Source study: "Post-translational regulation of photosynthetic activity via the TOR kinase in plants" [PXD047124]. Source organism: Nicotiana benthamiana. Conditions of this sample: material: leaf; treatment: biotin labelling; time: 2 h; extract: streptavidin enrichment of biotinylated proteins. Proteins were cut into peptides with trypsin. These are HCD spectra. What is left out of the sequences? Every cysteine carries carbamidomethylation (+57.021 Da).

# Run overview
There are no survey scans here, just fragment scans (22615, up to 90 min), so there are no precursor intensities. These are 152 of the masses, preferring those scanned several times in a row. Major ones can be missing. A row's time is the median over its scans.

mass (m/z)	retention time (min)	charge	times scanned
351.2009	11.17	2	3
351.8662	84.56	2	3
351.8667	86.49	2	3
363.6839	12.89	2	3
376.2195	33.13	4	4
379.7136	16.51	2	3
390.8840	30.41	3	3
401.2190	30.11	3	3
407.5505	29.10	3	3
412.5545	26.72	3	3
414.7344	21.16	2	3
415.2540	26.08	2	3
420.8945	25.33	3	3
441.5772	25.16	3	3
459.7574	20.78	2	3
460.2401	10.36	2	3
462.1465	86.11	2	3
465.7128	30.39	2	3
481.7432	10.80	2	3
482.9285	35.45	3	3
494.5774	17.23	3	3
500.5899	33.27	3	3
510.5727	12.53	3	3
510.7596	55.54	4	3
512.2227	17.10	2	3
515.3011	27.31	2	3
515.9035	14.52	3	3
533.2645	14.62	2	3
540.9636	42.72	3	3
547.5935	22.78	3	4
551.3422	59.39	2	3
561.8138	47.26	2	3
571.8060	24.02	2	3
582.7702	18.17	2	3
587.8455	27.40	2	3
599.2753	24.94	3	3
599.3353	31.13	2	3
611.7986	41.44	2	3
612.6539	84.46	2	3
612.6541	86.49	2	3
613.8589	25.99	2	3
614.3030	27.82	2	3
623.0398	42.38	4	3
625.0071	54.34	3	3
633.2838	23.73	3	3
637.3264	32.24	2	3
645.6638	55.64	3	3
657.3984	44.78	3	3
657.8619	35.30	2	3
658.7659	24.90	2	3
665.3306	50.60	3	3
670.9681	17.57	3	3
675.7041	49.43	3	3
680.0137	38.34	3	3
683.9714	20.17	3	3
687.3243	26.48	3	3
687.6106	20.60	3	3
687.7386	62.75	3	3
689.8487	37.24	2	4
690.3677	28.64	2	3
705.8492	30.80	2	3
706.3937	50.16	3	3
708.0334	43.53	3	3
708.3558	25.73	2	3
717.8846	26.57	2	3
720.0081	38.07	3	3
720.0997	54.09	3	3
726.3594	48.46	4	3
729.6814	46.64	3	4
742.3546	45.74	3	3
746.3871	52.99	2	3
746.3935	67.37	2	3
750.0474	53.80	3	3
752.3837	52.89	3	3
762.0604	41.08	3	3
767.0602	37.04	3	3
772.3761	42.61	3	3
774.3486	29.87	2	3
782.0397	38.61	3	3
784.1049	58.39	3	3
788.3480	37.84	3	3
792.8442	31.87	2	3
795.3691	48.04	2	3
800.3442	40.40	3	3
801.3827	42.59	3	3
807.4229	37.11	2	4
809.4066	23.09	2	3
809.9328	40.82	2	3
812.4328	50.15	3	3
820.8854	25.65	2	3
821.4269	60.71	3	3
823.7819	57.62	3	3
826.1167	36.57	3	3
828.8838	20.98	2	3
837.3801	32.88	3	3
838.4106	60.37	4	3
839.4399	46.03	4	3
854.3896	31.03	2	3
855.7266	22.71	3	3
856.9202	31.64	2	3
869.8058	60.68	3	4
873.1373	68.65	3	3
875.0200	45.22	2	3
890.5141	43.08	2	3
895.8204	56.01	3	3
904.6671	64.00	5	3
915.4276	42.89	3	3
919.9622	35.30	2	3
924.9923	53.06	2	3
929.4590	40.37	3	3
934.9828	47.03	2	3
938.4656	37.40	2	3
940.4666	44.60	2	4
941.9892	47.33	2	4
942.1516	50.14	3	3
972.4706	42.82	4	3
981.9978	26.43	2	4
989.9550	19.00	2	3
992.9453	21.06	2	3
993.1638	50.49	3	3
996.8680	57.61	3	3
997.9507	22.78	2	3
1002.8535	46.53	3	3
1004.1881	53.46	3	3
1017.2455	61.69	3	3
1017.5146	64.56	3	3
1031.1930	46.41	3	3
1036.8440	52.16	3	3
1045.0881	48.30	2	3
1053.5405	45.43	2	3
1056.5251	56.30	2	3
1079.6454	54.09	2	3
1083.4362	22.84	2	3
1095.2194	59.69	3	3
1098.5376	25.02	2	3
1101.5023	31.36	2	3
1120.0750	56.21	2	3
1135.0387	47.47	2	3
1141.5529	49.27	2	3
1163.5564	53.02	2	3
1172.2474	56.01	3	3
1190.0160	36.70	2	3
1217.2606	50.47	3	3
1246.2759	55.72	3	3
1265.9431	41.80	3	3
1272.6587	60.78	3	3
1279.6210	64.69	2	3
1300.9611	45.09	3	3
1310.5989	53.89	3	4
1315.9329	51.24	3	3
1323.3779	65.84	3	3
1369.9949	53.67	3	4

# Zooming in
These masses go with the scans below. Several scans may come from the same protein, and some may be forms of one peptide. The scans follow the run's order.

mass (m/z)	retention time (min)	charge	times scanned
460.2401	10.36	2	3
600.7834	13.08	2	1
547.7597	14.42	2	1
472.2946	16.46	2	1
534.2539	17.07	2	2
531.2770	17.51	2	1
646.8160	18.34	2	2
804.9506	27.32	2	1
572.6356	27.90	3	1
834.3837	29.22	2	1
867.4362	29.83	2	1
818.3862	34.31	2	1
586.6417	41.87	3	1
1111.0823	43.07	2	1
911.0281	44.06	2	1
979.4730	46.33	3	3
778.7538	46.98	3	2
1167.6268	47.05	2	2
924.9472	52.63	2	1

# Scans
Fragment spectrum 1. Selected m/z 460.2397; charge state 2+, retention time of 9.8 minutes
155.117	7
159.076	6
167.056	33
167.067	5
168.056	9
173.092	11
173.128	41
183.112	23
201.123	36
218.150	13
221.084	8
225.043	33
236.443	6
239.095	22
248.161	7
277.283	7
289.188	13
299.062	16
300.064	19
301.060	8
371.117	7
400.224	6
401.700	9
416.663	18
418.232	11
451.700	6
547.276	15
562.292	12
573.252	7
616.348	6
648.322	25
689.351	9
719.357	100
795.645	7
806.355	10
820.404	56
Annotated peaks: 173.092 = internal TA, 173.128 = a2, 183.112 = b2-H2O, 201.123 = b2, 218.150 = y2, 289.188 = y3, 400.224 = y4-H2O, 401.700 = y8-H2O^2, 418.232 = y4, 547.276 = y5, 648.322 = y6, 719.357 = y7, 820.404 = y8
Possible sequences:
#1 VTATEEAAK: 0.99
Protein: Protein PLASTID MOVEMENT IMPAIRED 2 (LOC107821017, A0A1S4CNS9, Nicotiana tabacum)

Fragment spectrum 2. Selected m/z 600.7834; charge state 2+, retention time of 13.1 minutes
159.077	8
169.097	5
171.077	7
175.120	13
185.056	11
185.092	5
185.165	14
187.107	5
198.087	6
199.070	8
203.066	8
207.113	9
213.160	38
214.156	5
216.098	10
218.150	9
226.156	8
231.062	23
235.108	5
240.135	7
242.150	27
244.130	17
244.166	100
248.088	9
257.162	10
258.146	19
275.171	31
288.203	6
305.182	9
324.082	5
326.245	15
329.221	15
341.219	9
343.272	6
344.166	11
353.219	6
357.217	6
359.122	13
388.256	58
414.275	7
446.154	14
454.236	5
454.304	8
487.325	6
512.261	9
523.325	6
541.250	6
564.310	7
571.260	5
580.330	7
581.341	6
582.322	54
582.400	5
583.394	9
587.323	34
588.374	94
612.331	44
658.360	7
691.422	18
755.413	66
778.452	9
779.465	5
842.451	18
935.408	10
Annotated peaks: 203.066 = a2, 226.156 = y2-H2O, 231.062 = b2, 244.166 = y2, 344.166 = internal PVM(+15.99), 359.122 = b3, 446.154 = b4, 523.325 = y5-CH4SO, 587.323 = y5, 658.360 = y6, 755.413 = y7, 778.452 = y8-CH4SO, 842.451 = y8
Possible sequences:
#1 DDQSPAPVM(+15.99)PK: 0.99
Protein: Magnesium protoporphyrin IX methyltransferase, chloroplastic (LOC104223503, A0A1U7WG90, Nicotiana sylvestris)

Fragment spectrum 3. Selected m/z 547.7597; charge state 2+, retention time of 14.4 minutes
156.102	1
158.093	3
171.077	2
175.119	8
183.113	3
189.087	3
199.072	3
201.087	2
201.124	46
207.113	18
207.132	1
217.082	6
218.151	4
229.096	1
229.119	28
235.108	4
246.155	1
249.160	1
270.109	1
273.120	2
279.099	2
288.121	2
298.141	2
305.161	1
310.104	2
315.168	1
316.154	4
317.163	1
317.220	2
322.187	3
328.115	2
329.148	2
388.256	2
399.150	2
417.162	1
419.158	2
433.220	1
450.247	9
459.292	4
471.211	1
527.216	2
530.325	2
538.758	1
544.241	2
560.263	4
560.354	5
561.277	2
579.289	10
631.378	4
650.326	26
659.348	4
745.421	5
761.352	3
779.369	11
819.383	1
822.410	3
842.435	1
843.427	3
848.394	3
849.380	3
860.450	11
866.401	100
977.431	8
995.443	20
Annotated peaks: 158.093 = y1-NH3, 175.119 = y1, 189.087 = internal ES-CO, 199.072 = internal ES-H2O, 201.087 = internal EA, 201.124 = a2, 217.082 = internal ES, 229.119 = b2, 270.109 = internal SEA-H2O, 288.121 = internal SEA, 298.141 = b3-H2O, 305.161 = y2-NH3, 316.154 = b3, 322.187 = y2, 329.148 = internal AEQ, 417.162 = internal ESEA, 433.220 = y3-NH3, 450.247 = y3, 538.758 = parent-H2O^2, 561.277 = y4-H2O, 579.289 = y4, 650.326 = y5, 761.352 = y6-H2O, 779.369 = y6, 848.394 = y7-H2O, 849.380 = y7-NH3, 866.401 = y7, 977.431 = y8-H2O, 995.443 = y8
Possible sequences:
#1 VESEAEQFR: 0.99
Protein: ATP synthase subunit b, chloroplastic (atpF, Q3C1H3, Nicotiana sylvestris)

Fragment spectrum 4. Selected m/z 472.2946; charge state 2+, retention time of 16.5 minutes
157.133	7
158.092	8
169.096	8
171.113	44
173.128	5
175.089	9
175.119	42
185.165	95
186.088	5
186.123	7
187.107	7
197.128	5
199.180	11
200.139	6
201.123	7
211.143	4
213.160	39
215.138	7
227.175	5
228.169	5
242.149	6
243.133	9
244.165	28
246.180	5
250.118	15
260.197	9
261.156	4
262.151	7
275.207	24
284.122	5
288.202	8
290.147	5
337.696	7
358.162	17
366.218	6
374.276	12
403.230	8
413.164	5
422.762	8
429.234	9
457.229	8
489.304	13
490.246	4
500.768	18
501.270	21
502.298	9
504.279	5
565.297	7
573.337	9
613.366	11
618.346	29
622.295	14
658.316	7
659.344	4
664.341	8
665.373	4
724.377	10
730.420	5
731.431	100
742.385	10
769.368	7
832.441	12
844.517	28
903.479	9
Annotated peaks: 185.165 = a2, 199.180 = internal LL-CO, 213.160 = b2, 215.138 = internal LE-CO, 227.175 = internal LL, 228.169 = internal VK, 243.133 = internal LE, 275.207 = y2, 358.162 = internal LED, 366.218 = y6^2, 374.276 = y3, 422.762 = y7^2, 457.229 = internal LEDV, 489.304 = y4, 618.346 = y5, 731.431 = y6, 844.517 = y7
Possible sequences:
#1 VLLEDVKK: 0.99
Protein: alanine--glyoxylate transaminase (LOC104225772, A0A1U7WMP7, Nicotiana sylvestris)

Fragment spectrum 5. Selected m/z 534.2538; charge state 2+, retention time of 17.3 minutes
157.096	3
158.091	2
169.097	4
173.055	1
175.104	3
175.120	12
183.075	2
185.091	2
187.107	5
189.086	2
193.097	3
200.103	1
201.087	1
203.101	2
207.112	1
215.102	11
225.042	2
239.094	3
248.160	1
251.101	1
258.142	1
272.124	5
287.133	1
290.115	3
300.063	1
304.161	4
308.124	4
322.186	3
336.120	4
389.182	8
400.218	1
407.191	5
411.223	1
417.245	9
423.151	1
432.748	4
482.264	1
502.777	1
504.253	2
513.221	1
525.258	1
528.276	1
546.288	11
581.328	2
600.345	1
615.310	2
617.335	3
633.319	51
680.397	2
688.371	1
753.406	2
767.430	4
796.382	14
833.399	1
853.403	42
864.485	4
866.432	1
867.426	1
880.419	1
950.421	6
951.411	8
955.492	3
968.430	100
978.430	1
Annotated peaks: 158.091 = y1-NH3, 173.055 = internal N(+0.98)G, 175.120 = y1, 187.107 = a2, 215.102 = b2, 251.101 = internal YS, 272.124 = b3, 287.133 = y2-NH3, 290.115 = internal GYS-H2O, 304.161 = y2, 308.124 = internal GYS, 336.120 = internal N(+0.98)GY, 400.218 = y3-NH3, 417.245 = y3, 423.151 = internal N(+0.98)GYS, 528.276 = y4-H2O, 546.288 = y4, 615.310 = y5-H2O, 633.319 = y5, 796.382 = y6, 853.403 = y7, 950.421 = y8-H2O, 951.411 = y8-NH3, 968.430 = y8
Possible sequences:
#1 VN(+0.98)GYSEIER: 0.99
Protein: ATP synthase subunit b, chloroplastic (atpF, Q3C1H3, Nicotiana sylvestris)

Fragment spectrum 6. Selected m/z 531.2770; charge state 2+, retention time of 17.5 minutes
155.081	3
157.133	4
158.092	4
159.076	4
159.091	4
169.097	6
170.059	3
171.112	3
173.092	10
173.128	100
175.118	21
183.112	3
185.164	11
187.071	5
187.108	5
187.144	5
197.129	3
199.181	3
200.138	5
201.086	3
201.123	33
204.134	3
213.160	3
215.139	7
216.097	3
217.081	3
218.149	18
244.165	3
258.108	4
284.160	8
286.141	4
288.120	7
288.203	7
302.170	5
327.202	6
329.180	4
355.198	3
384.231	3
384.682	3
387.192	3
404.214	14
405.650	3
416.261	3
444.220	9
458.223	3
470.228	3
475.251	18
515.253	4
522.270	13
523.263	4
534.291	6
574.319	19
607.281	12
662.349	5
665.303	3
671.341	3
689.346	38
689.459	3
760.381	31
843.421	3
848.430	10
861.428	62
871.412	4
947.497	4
Annotated peaks: 155.081 = internal TA-H2O, 159.076 = internal AD-CO, 171.112 = internal VA, 173.092 = internal TA, 173.128 = a2, 183.112 = b2-H2O, 187.071 = internal AD, 187.144 = internal LT-CO, 197.129 = internal LT-H2O, 200.138 = y2-H2O, 201.086 = internal EA, 201.123 = b2, 215.139 = internal LT, 218.149 = y2, 258.108 = internal AGE, 284.160 = b3-H2O, 286.141 = internal ADV, 288.120 = internal TAD, 302.170 = b3, 329.180 = y3-H2O, 355.198 = b4-H2O, 404.214 = y4, 458.223 = y5-NH3, 470.228 = b5-H2O, 475.251 = y5, 522.270 = parent-H2O^2, 574.319 = y6, 671.341 = y7-H2O, 689.346 = y7, 760.381 = y8, 843.421 = y9-H2O, 861.428 = y9
Possible sequences:
#1 SLTADVAGEAK: 0.99
Protein: Glucose-1-phosphate adenylyltransferase (LOC104212497, A0A1U7UVM1, Nicotiana sylvestris)

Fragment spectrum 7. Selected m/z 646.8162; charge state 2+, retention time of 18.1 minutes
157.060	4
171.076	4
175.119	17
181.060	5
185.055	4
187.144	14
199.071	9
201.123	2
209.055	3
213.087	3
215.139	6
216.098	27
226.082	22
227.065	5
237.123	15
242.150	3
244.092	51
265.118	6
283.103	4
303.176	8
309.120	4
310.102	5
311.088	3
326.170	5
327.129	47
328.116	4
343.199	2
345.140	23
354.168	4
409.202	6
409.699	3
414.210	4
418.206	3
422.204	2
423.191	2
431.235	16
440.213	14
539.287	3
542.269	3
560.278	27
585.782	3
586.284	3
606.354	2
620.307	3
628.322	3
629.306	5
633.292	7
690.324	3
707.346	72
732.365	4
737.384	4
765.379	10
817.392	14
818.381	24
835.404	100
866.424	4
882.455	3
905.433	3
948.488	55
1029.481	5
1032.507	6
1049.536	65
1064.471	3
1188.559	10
Annotated peaks: 175.119 = y1, 187.144 = internal TI-CO, 215.139 = internal TI, 216.098 = a2, 226.082 = b2-H2O, 227.065 = b2-NH3, 242.150 = internal IQ, 244.092 = b2, 303.176 = y2, 327.129 = b3-H2O, 328.116 = b3-NH3, 343.199 = internal TIQ, 345.140 = b3, 409.202 = y6-H2O^2, 414.210 = y3-NH3, 418.206 = y6^2, 431.235 = y3, 440.213 = b4-H2O, 542.269 = y4-H2O, 560.278 = y4, 586.284 = b5, 690.324 = y5-NH3, 707.346 = y5, 817.392 = y6-H2O, 818.381 = y6-NH3, 835.404 = y6, 948.488 = y7, 1032.507 = y8-NH3, 1049.536 = y8
Possible sequences:
#1 NETIQFEQQR: 0.99
Protein: ATP synthase subunit b, chloroplastic (atpF, Q3C1H3, Nicotiana sylvestris)

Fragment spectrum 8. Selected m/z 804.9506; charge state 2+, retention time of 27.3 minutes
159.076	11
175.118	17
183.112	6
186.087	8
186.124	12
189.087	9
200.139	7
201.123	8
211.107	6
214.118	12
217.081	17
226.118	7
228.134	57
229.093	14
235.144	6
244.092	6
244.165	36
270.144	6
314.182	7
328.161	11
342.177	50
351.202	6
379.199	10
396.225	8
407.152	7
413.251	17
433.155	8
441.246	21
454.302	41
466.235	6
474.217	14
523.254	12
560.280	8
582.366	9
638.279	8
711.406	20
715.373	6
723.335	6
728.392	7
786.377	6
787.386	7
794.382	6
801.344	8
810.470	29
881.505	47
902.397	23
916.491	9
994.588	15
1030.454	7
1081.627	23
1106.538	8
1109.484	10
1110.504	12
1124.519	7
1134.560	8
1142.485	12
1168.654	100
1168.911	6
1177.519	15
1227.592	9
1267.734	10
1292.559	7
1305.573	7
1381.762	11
Annotated peaks: 183.112 = internal SL-H2O, 186.124 = internal NV-CO, 200.139 = a2, 201.123 = internal SL, 211.107 = b2-NH3, 214.118 = internal NV, 226.118 = internal QP, 228.134 = b2, 229.093 = internal NN, 244.165 = y2, 314.182 = a3, 328.161 = internal NNV, 342.177 = b3, 413.251 = a4, 441.246 = b4, 454.302 = y4, 582.366 = y5, 711.406 = y6, 728.392 = b7, 810.470 = y7, 881.505 = y8, 994.588 = y9, 1081.627 = y10, 1168.654 = y11, 1267.734 = y12, 1381.762 = y13
Possible sequences:
#1 LNNVSSLAVEQPLPK: 0.99
Protein: Sucrose transport protein-like (LOC104227183, A0A1U7WK49, Nicotiana sylvestris)

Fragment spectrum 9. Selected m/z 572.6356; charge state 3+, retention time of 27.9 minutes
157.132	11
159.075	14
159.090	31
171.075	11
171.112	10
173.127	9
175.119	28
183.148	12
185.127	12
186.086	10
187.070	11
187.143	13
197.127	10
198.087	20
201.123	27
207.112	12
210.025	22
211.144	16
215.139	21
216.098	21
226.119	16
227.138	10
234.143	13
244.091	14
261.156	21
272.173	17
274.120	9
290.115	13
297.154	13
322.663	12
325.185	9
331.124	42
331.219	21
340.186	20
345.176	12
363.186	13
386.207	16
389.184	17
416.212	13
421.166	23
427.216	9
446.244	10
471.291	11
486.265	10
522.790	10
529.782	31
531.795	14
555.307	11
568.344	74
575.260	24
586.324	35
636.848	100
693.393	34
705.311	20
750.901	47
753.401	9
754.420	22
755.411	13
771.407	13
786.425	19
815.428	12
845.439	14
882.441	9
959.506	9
Annotated peaks: 175.119 = y1, 198.087 = b3-H2O, 216.098 = b3, 244.091 = internal GAD, 331.124 = b4, 331.219 = y2, 386.207 = y6^2, 446.244 = y3, 486.265 = y8^2, 529.782 = y9^2, 586.324 = y10^2, 636.848 = y11^2, 693.393 = y12^2, 750.901 = y13^2, 753.401 = y6-H2O, 771.407 = y6, 786.425 = y14^2
Possible sequences:
#1 SGADITISSLPIDDRR: 0.99
Protein: Glucose-1-phosphate adenylyltransferase (LOC104212497, A0A1U7UVM1, Nicotiana sylvestris)

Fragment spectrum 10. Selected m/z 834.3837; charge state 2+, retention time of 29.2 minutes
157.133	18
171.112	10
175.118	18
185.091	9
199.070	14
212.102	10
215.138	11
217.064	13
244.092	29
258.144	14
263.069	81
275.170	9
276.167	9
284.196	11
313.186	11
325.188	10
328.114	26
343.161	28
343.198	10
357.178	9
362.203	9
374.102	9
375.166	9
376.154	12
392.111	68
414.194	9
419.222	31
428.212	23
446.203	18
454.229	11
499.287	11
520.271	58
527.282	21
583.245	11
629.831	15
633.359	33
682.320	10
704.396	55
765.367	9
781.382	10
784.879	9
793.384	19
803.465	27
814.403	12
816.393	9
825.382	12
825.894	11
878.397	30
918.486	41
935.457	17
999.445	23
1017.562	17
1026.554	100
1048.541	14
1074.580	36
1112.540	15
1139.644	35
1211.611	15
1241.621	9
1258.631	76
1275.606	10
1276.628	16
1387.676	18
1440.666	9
Annotated peaks: 171.112 = internal VA, 199.070 = b2-CH4SO, 215.138 = internal LT, 258.144 = y2-NH3, 263.069 = b2, 275.170 = y2, 284.196 = internal VAL, 328.114 = b3-CH4SO, 343.198 = internal ALTG, 362.203 = y3, 374.102 = b3-H2O, 392.111 = b3, 419.222 = y4, 520.271 = y5, 629.831 = y12-H2O^2, 633.359 = y6, 704.396 = y7, 803.465 = y8, 825.382 = parent-H2O^2, 918.486 = y9, 1017.562 = y10, 1074.580 = y11, 1258.631 = y12-H2O, 1276.628 = y12, 1387.676 = y13-H2O
Possible sequences:
#1 M(+15.99)DEW(+15.99)GVDVALTGSQK: 0.90
Protein: alanine--glyoxylate transaminase (LOC104225772, A0A1U7WMP7, Nicotiana sylvestris)

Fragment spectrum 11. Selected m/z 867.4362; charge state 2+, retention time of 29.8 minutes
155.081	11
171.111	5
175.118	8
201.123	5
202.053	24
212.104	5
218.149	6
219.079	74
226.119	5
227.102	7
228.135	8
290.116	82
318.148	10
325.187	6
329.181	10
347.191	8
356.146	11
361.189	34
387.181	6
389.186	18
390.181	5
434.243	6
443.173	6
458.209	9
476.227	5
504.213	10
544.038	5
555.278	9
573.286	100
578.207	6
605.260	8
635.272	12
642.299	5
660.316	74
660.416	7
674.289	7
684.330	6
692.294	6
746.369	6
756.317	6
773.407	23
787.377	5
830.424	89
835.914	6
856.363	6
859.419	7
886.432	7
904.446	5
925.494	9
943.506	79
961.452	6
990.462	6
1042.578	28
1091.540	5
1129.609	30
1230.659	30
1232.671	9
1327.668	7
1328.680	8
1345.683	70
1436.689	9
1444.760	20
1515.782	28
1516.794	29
Annotated peaks: 155.081 = b2-CH4SO, 171.111 = internal AV, 201.123 = y2-NH3, 218.149 = y2, 219.079 = b2, 226.119 = b3-CH4SO, 227.102 = internal PE, 290.116 = b3, 318.148 = internal M(+15.99)AV, 325.187 = b4-CH4SO, 329.181 = y3-H2O, 347.191 = y3, 356.146 = internal PEE, 361.189 = a4, 389.186 = b4, 476.227 = y4, 504.213 = b5, 555.278 = y5-H2O, 573.286 = y5, 605.260 = b6, 642.299 = y6-H2O, 660.316 = y6, 674.289 = b7-H2O, 692.294 = b7, 773.407 = y7, 830.424 = y8, 886.432 = b9-H2O, 904.446 = b9, 925.494 = y9-H2O, 943.506 = y9, 961.452 = b10, 1042.578 = y10, 1129.609 = y11, 1230.659 = y12, 1327.668 = y13-H2O, 1328.680 = y13-H2O iso1, 1345.683 = y13, 1444.760 = y14, 1515.782 = y15, 1516.794 = y15 iso1
Possible sequences:
#1 AM(+15.99)AVDTSVLGLSPEEAK: 0.99
Protein: Glucose-1-phosphate adenylyltransferase (LOC104212497, A0A1U7UVM1, Nicotiana sylvestris)

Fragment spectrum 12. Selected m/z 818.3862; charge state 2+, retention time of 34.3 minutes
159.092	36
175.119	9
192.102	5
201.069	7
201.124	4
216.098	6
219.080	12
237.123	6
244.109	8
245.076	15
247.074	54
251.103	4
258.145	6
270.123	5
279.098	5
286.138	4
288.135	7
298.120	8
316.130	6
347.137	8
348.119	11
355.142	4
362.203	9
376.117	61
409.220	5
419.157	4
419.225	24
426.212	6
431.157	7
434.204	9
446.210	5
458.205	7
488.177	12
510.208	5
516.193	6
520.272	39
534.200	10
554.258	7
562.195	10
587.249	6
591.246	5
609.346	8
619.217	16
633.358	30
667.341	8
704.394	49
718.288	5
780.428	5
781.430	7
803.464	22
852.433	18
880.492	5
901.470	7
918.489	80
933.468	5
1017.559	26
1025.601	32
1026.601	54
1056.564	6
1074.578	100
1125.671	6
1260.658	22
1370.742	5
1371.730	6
Compared with scan 10, this peptide measures about 31.99 Da lighter. Recurring here: scan 10's y4, y5, y6, y7, y8, y9, y10 and y11.
Annotated peaks: 159.092 = imm. W, 216.098 = internal SQ, 219.080 = a2, 244.109 = internal WG, 245.076 = internal DE, 247.074 = b2, 258.145 = y2-NH3, 286.138 = internal DVA, 288.135 = internal EW-CO, 298.120 = internal EW-H2O, 316.130 = internal EW, 348.119 = a3, 362.203 = y3, 376.117 = b3, 419.225 = y4, 431.157 = internal DEW, 458.205 = internal WGVD, 488.177 = internal DEWG, 520.272 = y5, 534.200 = a4, 562.195 = b4, 619.217 = b5, 633.358 = y6, 704.394 = y7, 718.288 = b6, 803.464 = y8, 901.470 = y9-NH3, 918.489 = y9, 1017.559 = y10, 1056.564 = y11-H2O, 1074.578 = y11, 1260.658 = y12
Possible sequences:
#1 MDEWGVDVALTGSQK: 0.99
Protein: alanine--glyoxylate transaminase (LOC104225772, A0A1U7WMP7, Nicotiana sylvestris)

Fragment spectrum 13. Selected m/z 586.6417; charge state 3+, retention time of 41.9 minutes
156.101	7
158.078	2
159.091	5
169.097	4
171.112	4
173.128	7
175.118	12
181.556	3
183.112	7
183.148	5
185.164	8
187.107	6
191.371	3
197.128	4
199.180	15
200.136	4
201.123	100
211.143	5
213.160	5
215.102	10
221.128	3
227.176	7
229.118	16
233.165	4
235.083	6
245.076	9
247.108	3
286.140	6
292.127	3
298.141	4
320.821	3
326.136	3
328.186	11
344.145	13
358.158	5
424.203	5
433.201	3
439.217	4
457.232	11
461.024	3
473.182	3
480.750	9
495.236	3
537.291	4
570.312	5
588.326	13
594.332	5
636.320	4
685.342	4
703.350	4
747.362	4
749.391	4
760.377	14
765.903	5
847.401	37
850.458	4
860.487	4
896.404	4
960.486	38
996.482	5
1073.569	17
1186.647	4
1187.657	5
Annotated peaks: 175.118 = y1, 185.164 = internal VL-CO, 187.107 = internal DV-CO, 199.180 = internal LI-CO, 201.123 = a2, 213.160 = internal VL, 215.102 = internal DV, 227.176 = internal LI, 229.118 = b2, 245.076 = internal ED, 328.186 = internal DVL, 344.145 = internal EDV, 358.158 = b3, 424.203 = y7^2, 473.182 = b4, 480.750 = y8^2, 537.291 = y9^2, 570.312 = y4-H2O, 588.326 = y4, 685.342 = b6, 703.350 = y5, 760.377 = y6, 847.401 = y7, 960.486 = y8, 1073.569 = y9, 1186.647 = y10, 1187.657 = y10 iso1
Possible sequences:
#1 DIEDVLILSGDHLYR: 0.99
Protein: Glucose-1-phosphate adenylyltransferase (LOC104212497, A0A1U7UVM1, Nicotiana sylvestris)

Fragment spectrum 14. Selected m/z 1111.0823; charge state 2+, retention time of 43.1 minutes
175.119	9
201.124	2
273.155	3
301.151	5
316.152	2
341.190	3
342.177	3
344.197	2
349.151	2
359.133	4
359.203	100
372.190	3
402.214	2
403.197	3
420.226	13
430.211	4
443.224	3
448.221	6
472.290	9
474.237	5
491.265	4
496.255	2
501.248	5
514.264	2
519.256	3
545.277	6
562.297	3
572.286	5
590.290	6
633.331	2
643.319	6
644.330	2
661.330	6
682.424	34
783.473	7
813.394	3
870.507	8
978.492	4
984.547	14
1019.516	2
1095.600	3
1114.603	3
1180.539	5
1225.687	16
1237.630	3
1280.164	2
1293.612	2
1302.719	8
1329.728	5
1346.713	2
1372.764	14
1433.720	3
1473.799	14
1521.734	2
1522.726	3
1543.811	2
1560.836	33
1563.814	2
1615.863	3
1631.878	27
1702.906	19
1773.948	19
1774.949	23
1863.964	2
Annotated peaks: 175.119 = y1, 301.151 = internal GSGV, 341.190 = y3-H2O, 342.177 = y3-NH3, 349.151 = b4, 359.203 = y3, 420.226 = a5, 430.211 = b5-H2O, 443.224 = internal LQNS, 448.221 = b5, 472.290 = y4, 491.265 = a6, 501.248 = b6-H2O, 519.256 = b6, 562.297 = a7, 572.286 = b7-H2O, 590.290 = b7, 633.331 = a8, 643.319 = b8-H2O, 661.330 = b8, 682.424 = y6, 783.473 = y7, 870.507 = y8, 984.547 = y9, 1225.687 = y11, 1237.630 = b13, 1372.764 = y12, 1473.799 = y13, 1521.734 = b16-H2O, 1522.726 = b16-NH3, 1543.811 = y14-NH3, 1560.836 = y14, 1631.878 = y15, 1702.906 = y16, 1773.948 = y17, 1774.949 = y17 iso1
Possible sequences:
#1 FGSGVAAASTFLQNSTPLIPSR: 0.99
Protein: alanine--glyoxylate transaminase (LOC104225772, A0A1U7WMP7, Nicotiana sylvestris)

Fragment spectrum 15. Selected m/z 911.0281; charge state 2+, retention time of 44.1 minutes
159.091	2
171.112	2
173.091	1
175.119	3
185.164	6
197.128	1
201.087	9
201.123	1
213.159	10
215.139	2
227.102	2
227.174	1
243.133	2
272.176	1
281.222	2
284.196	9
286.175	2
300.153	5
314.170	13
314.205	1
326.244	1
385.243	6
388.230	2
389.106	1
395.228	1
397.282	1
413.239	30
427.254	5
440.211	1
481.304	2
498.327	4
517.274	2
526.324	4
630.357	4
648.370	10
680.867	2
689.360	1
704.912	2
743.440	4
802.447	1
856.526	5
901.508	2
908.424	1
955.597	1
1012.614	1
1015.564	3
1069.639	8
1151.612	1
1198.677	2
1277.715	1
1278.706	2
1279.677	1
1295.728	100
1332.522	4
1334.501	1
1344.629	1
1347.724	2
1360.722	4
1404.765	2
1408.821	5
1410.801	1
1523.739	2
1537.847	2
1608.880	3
Annotated peaks: 171.112 = internal VA, 173.091 = internal AE-CO, 175.119 = y1, 185.164 = a2, 201.087 = internal AE, 213.159 = b2, 215.139 = internal EI-CO, 227.102 = internal PE, 227.174 = internal LL, 243.133 = internal EI, 284.196 = b3, 300.153 = internal VAE, 314.170 = internal AEI, 326.244 = internal VLL, 385.243 = a4, 388.230 = y3, 395.228 = b4-H2O, 413.239 = b4, 440.211 = internal PEGGV, 498.327 = a5, 517.274 = y4, 526.324 = b5, 630.357 = y5, 648.370 = y12^2, 704.912 = y13^2, 743.440 = y6, 856.526 = y7, 955.597 = y8, 1012.614 = y9, 1069.639 = y10, 1198.677 = y11, 1277.715 = y12-H2O, 1278.706 = y12-NH3, 1295.728 = y12, 1408.821 = y13, 1537.847 = y14, 1608.880 = y15
Possible sequences:
#1 LVAEIPEGGVLLLENVR: 0.99
Protein: Phosphoglycerate kinase, cytosolic (Q42962, Nicotiana tabacum)

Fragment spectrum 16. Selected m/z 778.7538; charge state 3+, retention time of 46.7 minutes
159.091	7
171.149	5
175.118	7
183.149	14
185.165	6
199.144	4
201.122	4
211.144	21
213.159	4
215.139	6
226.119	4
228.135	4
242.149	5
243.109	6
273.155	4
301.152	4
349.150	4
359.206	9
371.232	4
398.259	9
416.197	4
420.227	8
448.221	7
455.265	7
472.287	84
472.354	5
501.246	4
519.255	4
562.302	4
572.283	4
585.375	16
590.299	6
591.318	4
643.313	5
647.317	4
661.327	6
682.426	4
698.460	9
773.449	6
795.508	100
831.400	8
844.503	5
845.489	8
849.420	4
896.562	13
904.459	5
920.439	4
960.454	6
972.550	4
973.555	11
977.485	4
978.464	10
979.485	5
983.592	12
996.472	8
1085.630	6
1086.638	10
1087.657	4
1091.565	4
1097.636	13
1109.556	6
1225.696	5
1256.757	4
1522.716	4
Against scan 14, the neutral mass is about 113.09 Da heavier. Recurring here: scan 14's b4, b5, b6, b7 and b8. Moved by the same mass: scan 14's y3 to 472.287 (y4 here), y4 to 585.375 (y5 here), y6 to 795.508 (y7 here), y7 to 896.562 (y8 here), y8 to 983.592 (y9 here).
Annotated peaks: 183.149 = internal PL-CO, 211.144 = internal PL, 228.135 = y4-NH3^2, 242.149 = internal LQ, 243.109 = internal QN, 301.152 = internal GSGV, 349.150 = b4, 398.259 = y7^2, 420.227 = a5, 448.221 = b5, 455.265 = y4-NH3, 472.287 = y4, 501.246 = b6-H2O, 519.255 = b6, 562.302 = a7, 572.283 = b7-H2O, 585.375 = y5, 590.299 = b7, 643.313 = b8-H2O, 661.327 = b8, 698.460 = y6, 795.508 = y7, 831.400 = b10-H2O, 849.420 = b10, 896.562 = y8, 978.464 = b11-H2O, 983.592 = y9, 996.472 = b11, 1091.565 = b12-H2O, 1097.636 = y10, 1109.556 = b12, 1225.696 = y11, 1522.716 = b16-NH3
Possible sequences:
#1 FGSGVAAASTFLQNSTPLIPSRI: 0.99
Protein: alanine--glyoxylate transaminase (LOC104225772, A0A1U7WMP7, Nicotiana sylvestris)

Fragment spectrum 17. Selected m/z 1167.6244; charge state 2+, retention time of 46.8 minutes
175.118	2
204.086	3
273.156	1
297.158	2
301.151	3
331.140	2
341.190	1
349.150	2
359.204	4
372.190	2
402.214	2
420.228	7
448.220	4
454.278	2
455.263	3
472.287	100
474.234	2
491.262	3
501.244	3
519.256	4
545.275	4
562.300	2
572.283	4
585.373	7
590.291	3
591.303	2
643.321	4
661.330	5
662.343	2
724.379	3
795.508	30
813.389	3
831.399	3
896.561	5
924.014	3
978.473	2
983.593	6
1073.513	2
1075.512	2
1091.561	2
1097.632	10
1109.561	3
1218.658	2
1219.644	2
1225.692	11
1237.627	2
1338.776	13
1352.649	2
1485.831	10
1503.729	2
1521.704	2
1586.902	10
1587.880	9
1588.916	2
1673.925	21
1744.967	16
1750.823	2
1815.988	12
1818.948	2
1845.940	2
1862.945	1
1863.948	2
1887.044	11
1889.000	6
The same neutral mass as scan 16, at another charge and at about the same time. Recurring here: that scan's b12, y4, y5, y7, y8, y9, y10 and y11.
Annotated peaks: 301.151 = internal GSGV, 331.140 = b4-H2O, 349.150 = b4, 420.228 = a5, 448.220 = b5, 454.278 = y4-H2O, 455.263 = y4-NH3, 472.287 = y4, 491.262 = a6, 501.244 = b6-H2O, 519.256 = b6, 562.300 = a7, 572.283 = b7-H2O, 585.373 = y5, 590.291 = b7, 643.321 = b8-H2O, 661.330 = b8, 795.508 = y7, 831.399 = b10-H2O, 896.561 = y8, 978.473 = b11-H2O, 983.593 = y9, 1091.561 = b12-H2O, 1097.632 = y10, 1109.561 = b12, 1225.692 = y11, 1237.627 = b13, 1338.776 = y12, 1485.831 = y13, 1586.902 = y14, 1673.925 = y15, 1744.967 = y16, 1815.988 = y17, 1845.940 = b19-NH3, 1862.945 = b19, 1863.948 = b19 iso1, 1887.044 = y18
Possible sequences:
#1 FGSGVAAASTFLQNSTPLIPSRI: 0.99
Protein: alanine--glyoxylate transaminase (LOC104225772, A0A1U7WMP7, Nicotiana sylvestris)

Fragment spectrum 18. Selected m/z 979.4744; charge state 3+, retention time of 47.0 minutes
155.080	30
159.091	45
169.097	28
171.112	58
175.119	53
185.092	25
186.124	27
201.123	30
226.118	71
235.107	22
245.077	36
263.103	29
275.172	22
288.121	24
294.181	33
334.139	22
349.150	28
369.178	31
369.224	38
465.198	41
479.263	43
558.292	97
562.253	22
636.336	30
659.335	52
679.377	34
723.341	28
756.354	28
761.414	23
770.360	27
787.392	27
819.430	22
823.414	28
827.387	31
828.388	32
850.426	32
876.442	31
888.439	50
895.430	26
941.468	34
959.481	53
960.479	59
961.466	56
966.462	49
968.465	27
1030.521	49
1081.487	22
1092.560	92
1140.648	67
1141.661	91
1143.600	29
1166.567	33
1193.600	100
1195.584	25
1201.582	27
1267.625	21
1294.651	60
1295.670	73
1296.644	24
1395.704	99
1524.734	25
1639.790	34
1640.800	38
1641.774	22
Annotated peaks: 186.124 = y2-H2O, 235.107 = b2, 275.172 = y3, 349.150 = b3, 558.292 = y6, 659.335 = y7, 770.360 = y8-NH3, 787.392 = y8, 888.439 = y9, 941.468 = y10-H2O, 959.481 = y10, 960.479 = y10 iso1, 1030.521 = y11, 1143.600 = y12
Possible sequences:
#1 AYNFGNGVTFGDGYVEVLAATQTPGEAGK isolated at M+3: 0.85
#2 AYNFGN(+0.98)GVTFGDGYVEVLAATQTPGEAGK isolated at M+2: 0.05
Protein: Glucose-1-phosphate adenylyltransferase (LOC104212497, A0A1U7UVM1, Nicotiana sylvestris)

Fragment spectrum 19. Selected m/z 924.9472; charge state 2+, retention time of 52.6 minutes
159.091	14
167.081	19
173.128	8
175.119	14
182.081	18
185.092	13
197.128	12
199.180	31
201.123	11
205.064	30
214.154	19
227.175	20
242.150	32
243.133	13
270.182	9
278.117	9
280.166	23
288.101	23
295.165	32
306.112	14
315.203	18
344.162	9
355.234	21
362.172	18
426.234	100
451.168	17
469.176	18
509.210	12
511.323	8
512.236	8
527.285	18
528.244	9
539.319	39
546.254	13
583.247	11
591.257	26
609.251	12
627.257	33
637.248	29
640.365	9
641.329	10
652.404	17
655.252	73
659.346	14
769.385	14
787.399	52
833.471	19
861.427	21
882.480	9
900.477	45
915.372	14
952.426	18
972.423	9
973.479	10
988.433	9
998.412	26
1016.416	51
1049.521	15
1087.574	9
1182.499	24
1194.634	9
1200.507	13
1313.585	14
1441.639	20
Annotated peaks: 159.091 = imm. W, 182.081 = y1, 205.064 = b2, 278.117 = a3, 288.101 = b3-H2O, 295.165 = y2, 306.112 = b3, 344.162 = internal PYT-H2O, 355.234 = internal IQL, 362.172 = internal PYT, 426.234 = internal PSIQ, 451.168 = b4-H2O, 469.176 = b4, 539.319 = internal PSIQL, 546.254 = internal PYTPS, 591.257 = b5-CH4SO, 627.257 = a5, 637.248 = b5-H2O, 652.404 = internal PSIQLL, 655.252 = b5, 833.471 = y7, 915.372 = b7, 998.412 = b8-H2O, 1016.416 = b8, 1182.499 = b10-H2O, 1194.634 = y10, 1200.507 = b10, 1313.585 = b11, 1441.639 = b12
Possible sequences:
#1 M(+15.99)GTYWPYTPSIQLLY: 0.99
Protein: alanine--glyoxylate transaminase (LOC104225772, A0A1U7WMP7, Nicotiana sylvestris)

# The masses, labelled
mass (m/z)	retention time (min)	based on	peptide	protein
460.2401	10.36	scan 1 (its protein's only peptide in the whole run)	VTATEEAAK	Protein PLASTID MOVEMENT IMPAIRED 2 (A0A1S4CNS9) (rests on one peptide)
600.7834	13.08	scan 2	DDQSPAPVM(+15.99)PK	Magnesium protoporphyrin IX methyltransferase, chloroplastic (A0A1U7WG90)
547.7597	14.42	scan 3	VESEAEQFR	atpF
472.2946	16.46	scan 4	VLLEDVKK	alanine--glyoxylate transaminase (A0A1U7WMP7)
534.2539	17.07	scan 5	VN(+0.98)GYSEIER	atpF
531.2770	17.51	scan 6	SLTADVAGEAK	Glucose-1-phosphate adenylyltransferase (A0A1U7UVM1)
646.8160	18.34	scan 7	NETIQFEQQR	atpF
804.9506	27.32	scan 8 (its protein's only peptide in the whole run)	LNNVSSLAVEQPLPK	Sucrose transport protein-like (A0A1U7WK49) (rests on one peptide)
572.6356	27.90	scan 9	SGADITISSLPIDDRR	Glucose-1-phosphate adenylyltransferase (A0A1U7UVM1)
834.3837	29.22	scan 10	M(+15.99)DEW(+15.99)GVDVALTGSQK	alanine--glyoxylate transaminase (A0A1U7WMP7)
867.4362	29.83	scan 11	AM(+15.99)AVDTSVLGLSPEEAK	Glucose-1-phosphate adenylyltransferase (A0A1U7UVM1)
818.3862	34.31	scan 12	MDEWGVDVALTGSQK	alanine--glyoxylate transaminase (A0A1U7WMP7)
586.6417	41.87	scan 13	DIEDVLILSGDHLYR	Glucose-1-phosphate adenylyltransferase (A0A1U7UVM1)
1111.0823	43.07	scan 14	FGSGVAAASTFLQNSTPLIPSR	alanine--glyoxylate transaminase (A0A1U7WMP7)
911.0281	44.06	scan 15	LVAEIPEGGVLLLENVR	Phosphoglycerate kinase, cytosolic (Q42962)
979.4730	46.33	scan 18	AYNFGNGVTFGDGYVEVLAATQTPGEAGK isolated at M+3	Glucose-1-phosphate adenylyltransferase (A0A1U7UVM1)
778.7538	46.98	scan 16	FGSGVAAASTFLQNSTPLIPSRI	alanine--glyoxylate transaminase (A0A1U7WMP7)
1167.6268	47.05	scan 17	FGSGVAAASTFLQNSTPLIPSRI	alanine--glyoxylate transaminase (A0A1U7WMP7)
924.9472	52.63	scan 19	M(+15.99)GTYWPYTPSIQLLY	alanine--glyoxylate transaminase (A0A1U7WMP7)

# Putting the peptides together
- Scans 3, 5 and 7: 3 peptides of ATP synthase subunit b, chloroplastic (atpF, Q3C1H3, Nicotiana sylvestris). These scans cover residues 88-105 and 126-135 of its 184 residues.
- Scans 4, 10, 12, 14, 16, 17 and 19: 5 peptides of alanine--glyoxylate transaminase (LOC104225772, A0A1U7WMP7, Nicotiana sylvestris). These scans cover residues 46-53, 187-201, 243-257 and 379-401 of its 401 residues.
- Scans 6, 9, 11, 13 and 18: 5 peptides of Glucose-1-phosphate adenylyltransferase (LOC104212497, A0A1U7UVM1, Nicotiana sylvestris). These scans cover residues 63-73, 154-182, 206-220, 233-248 and 277-293 of its 520 residues.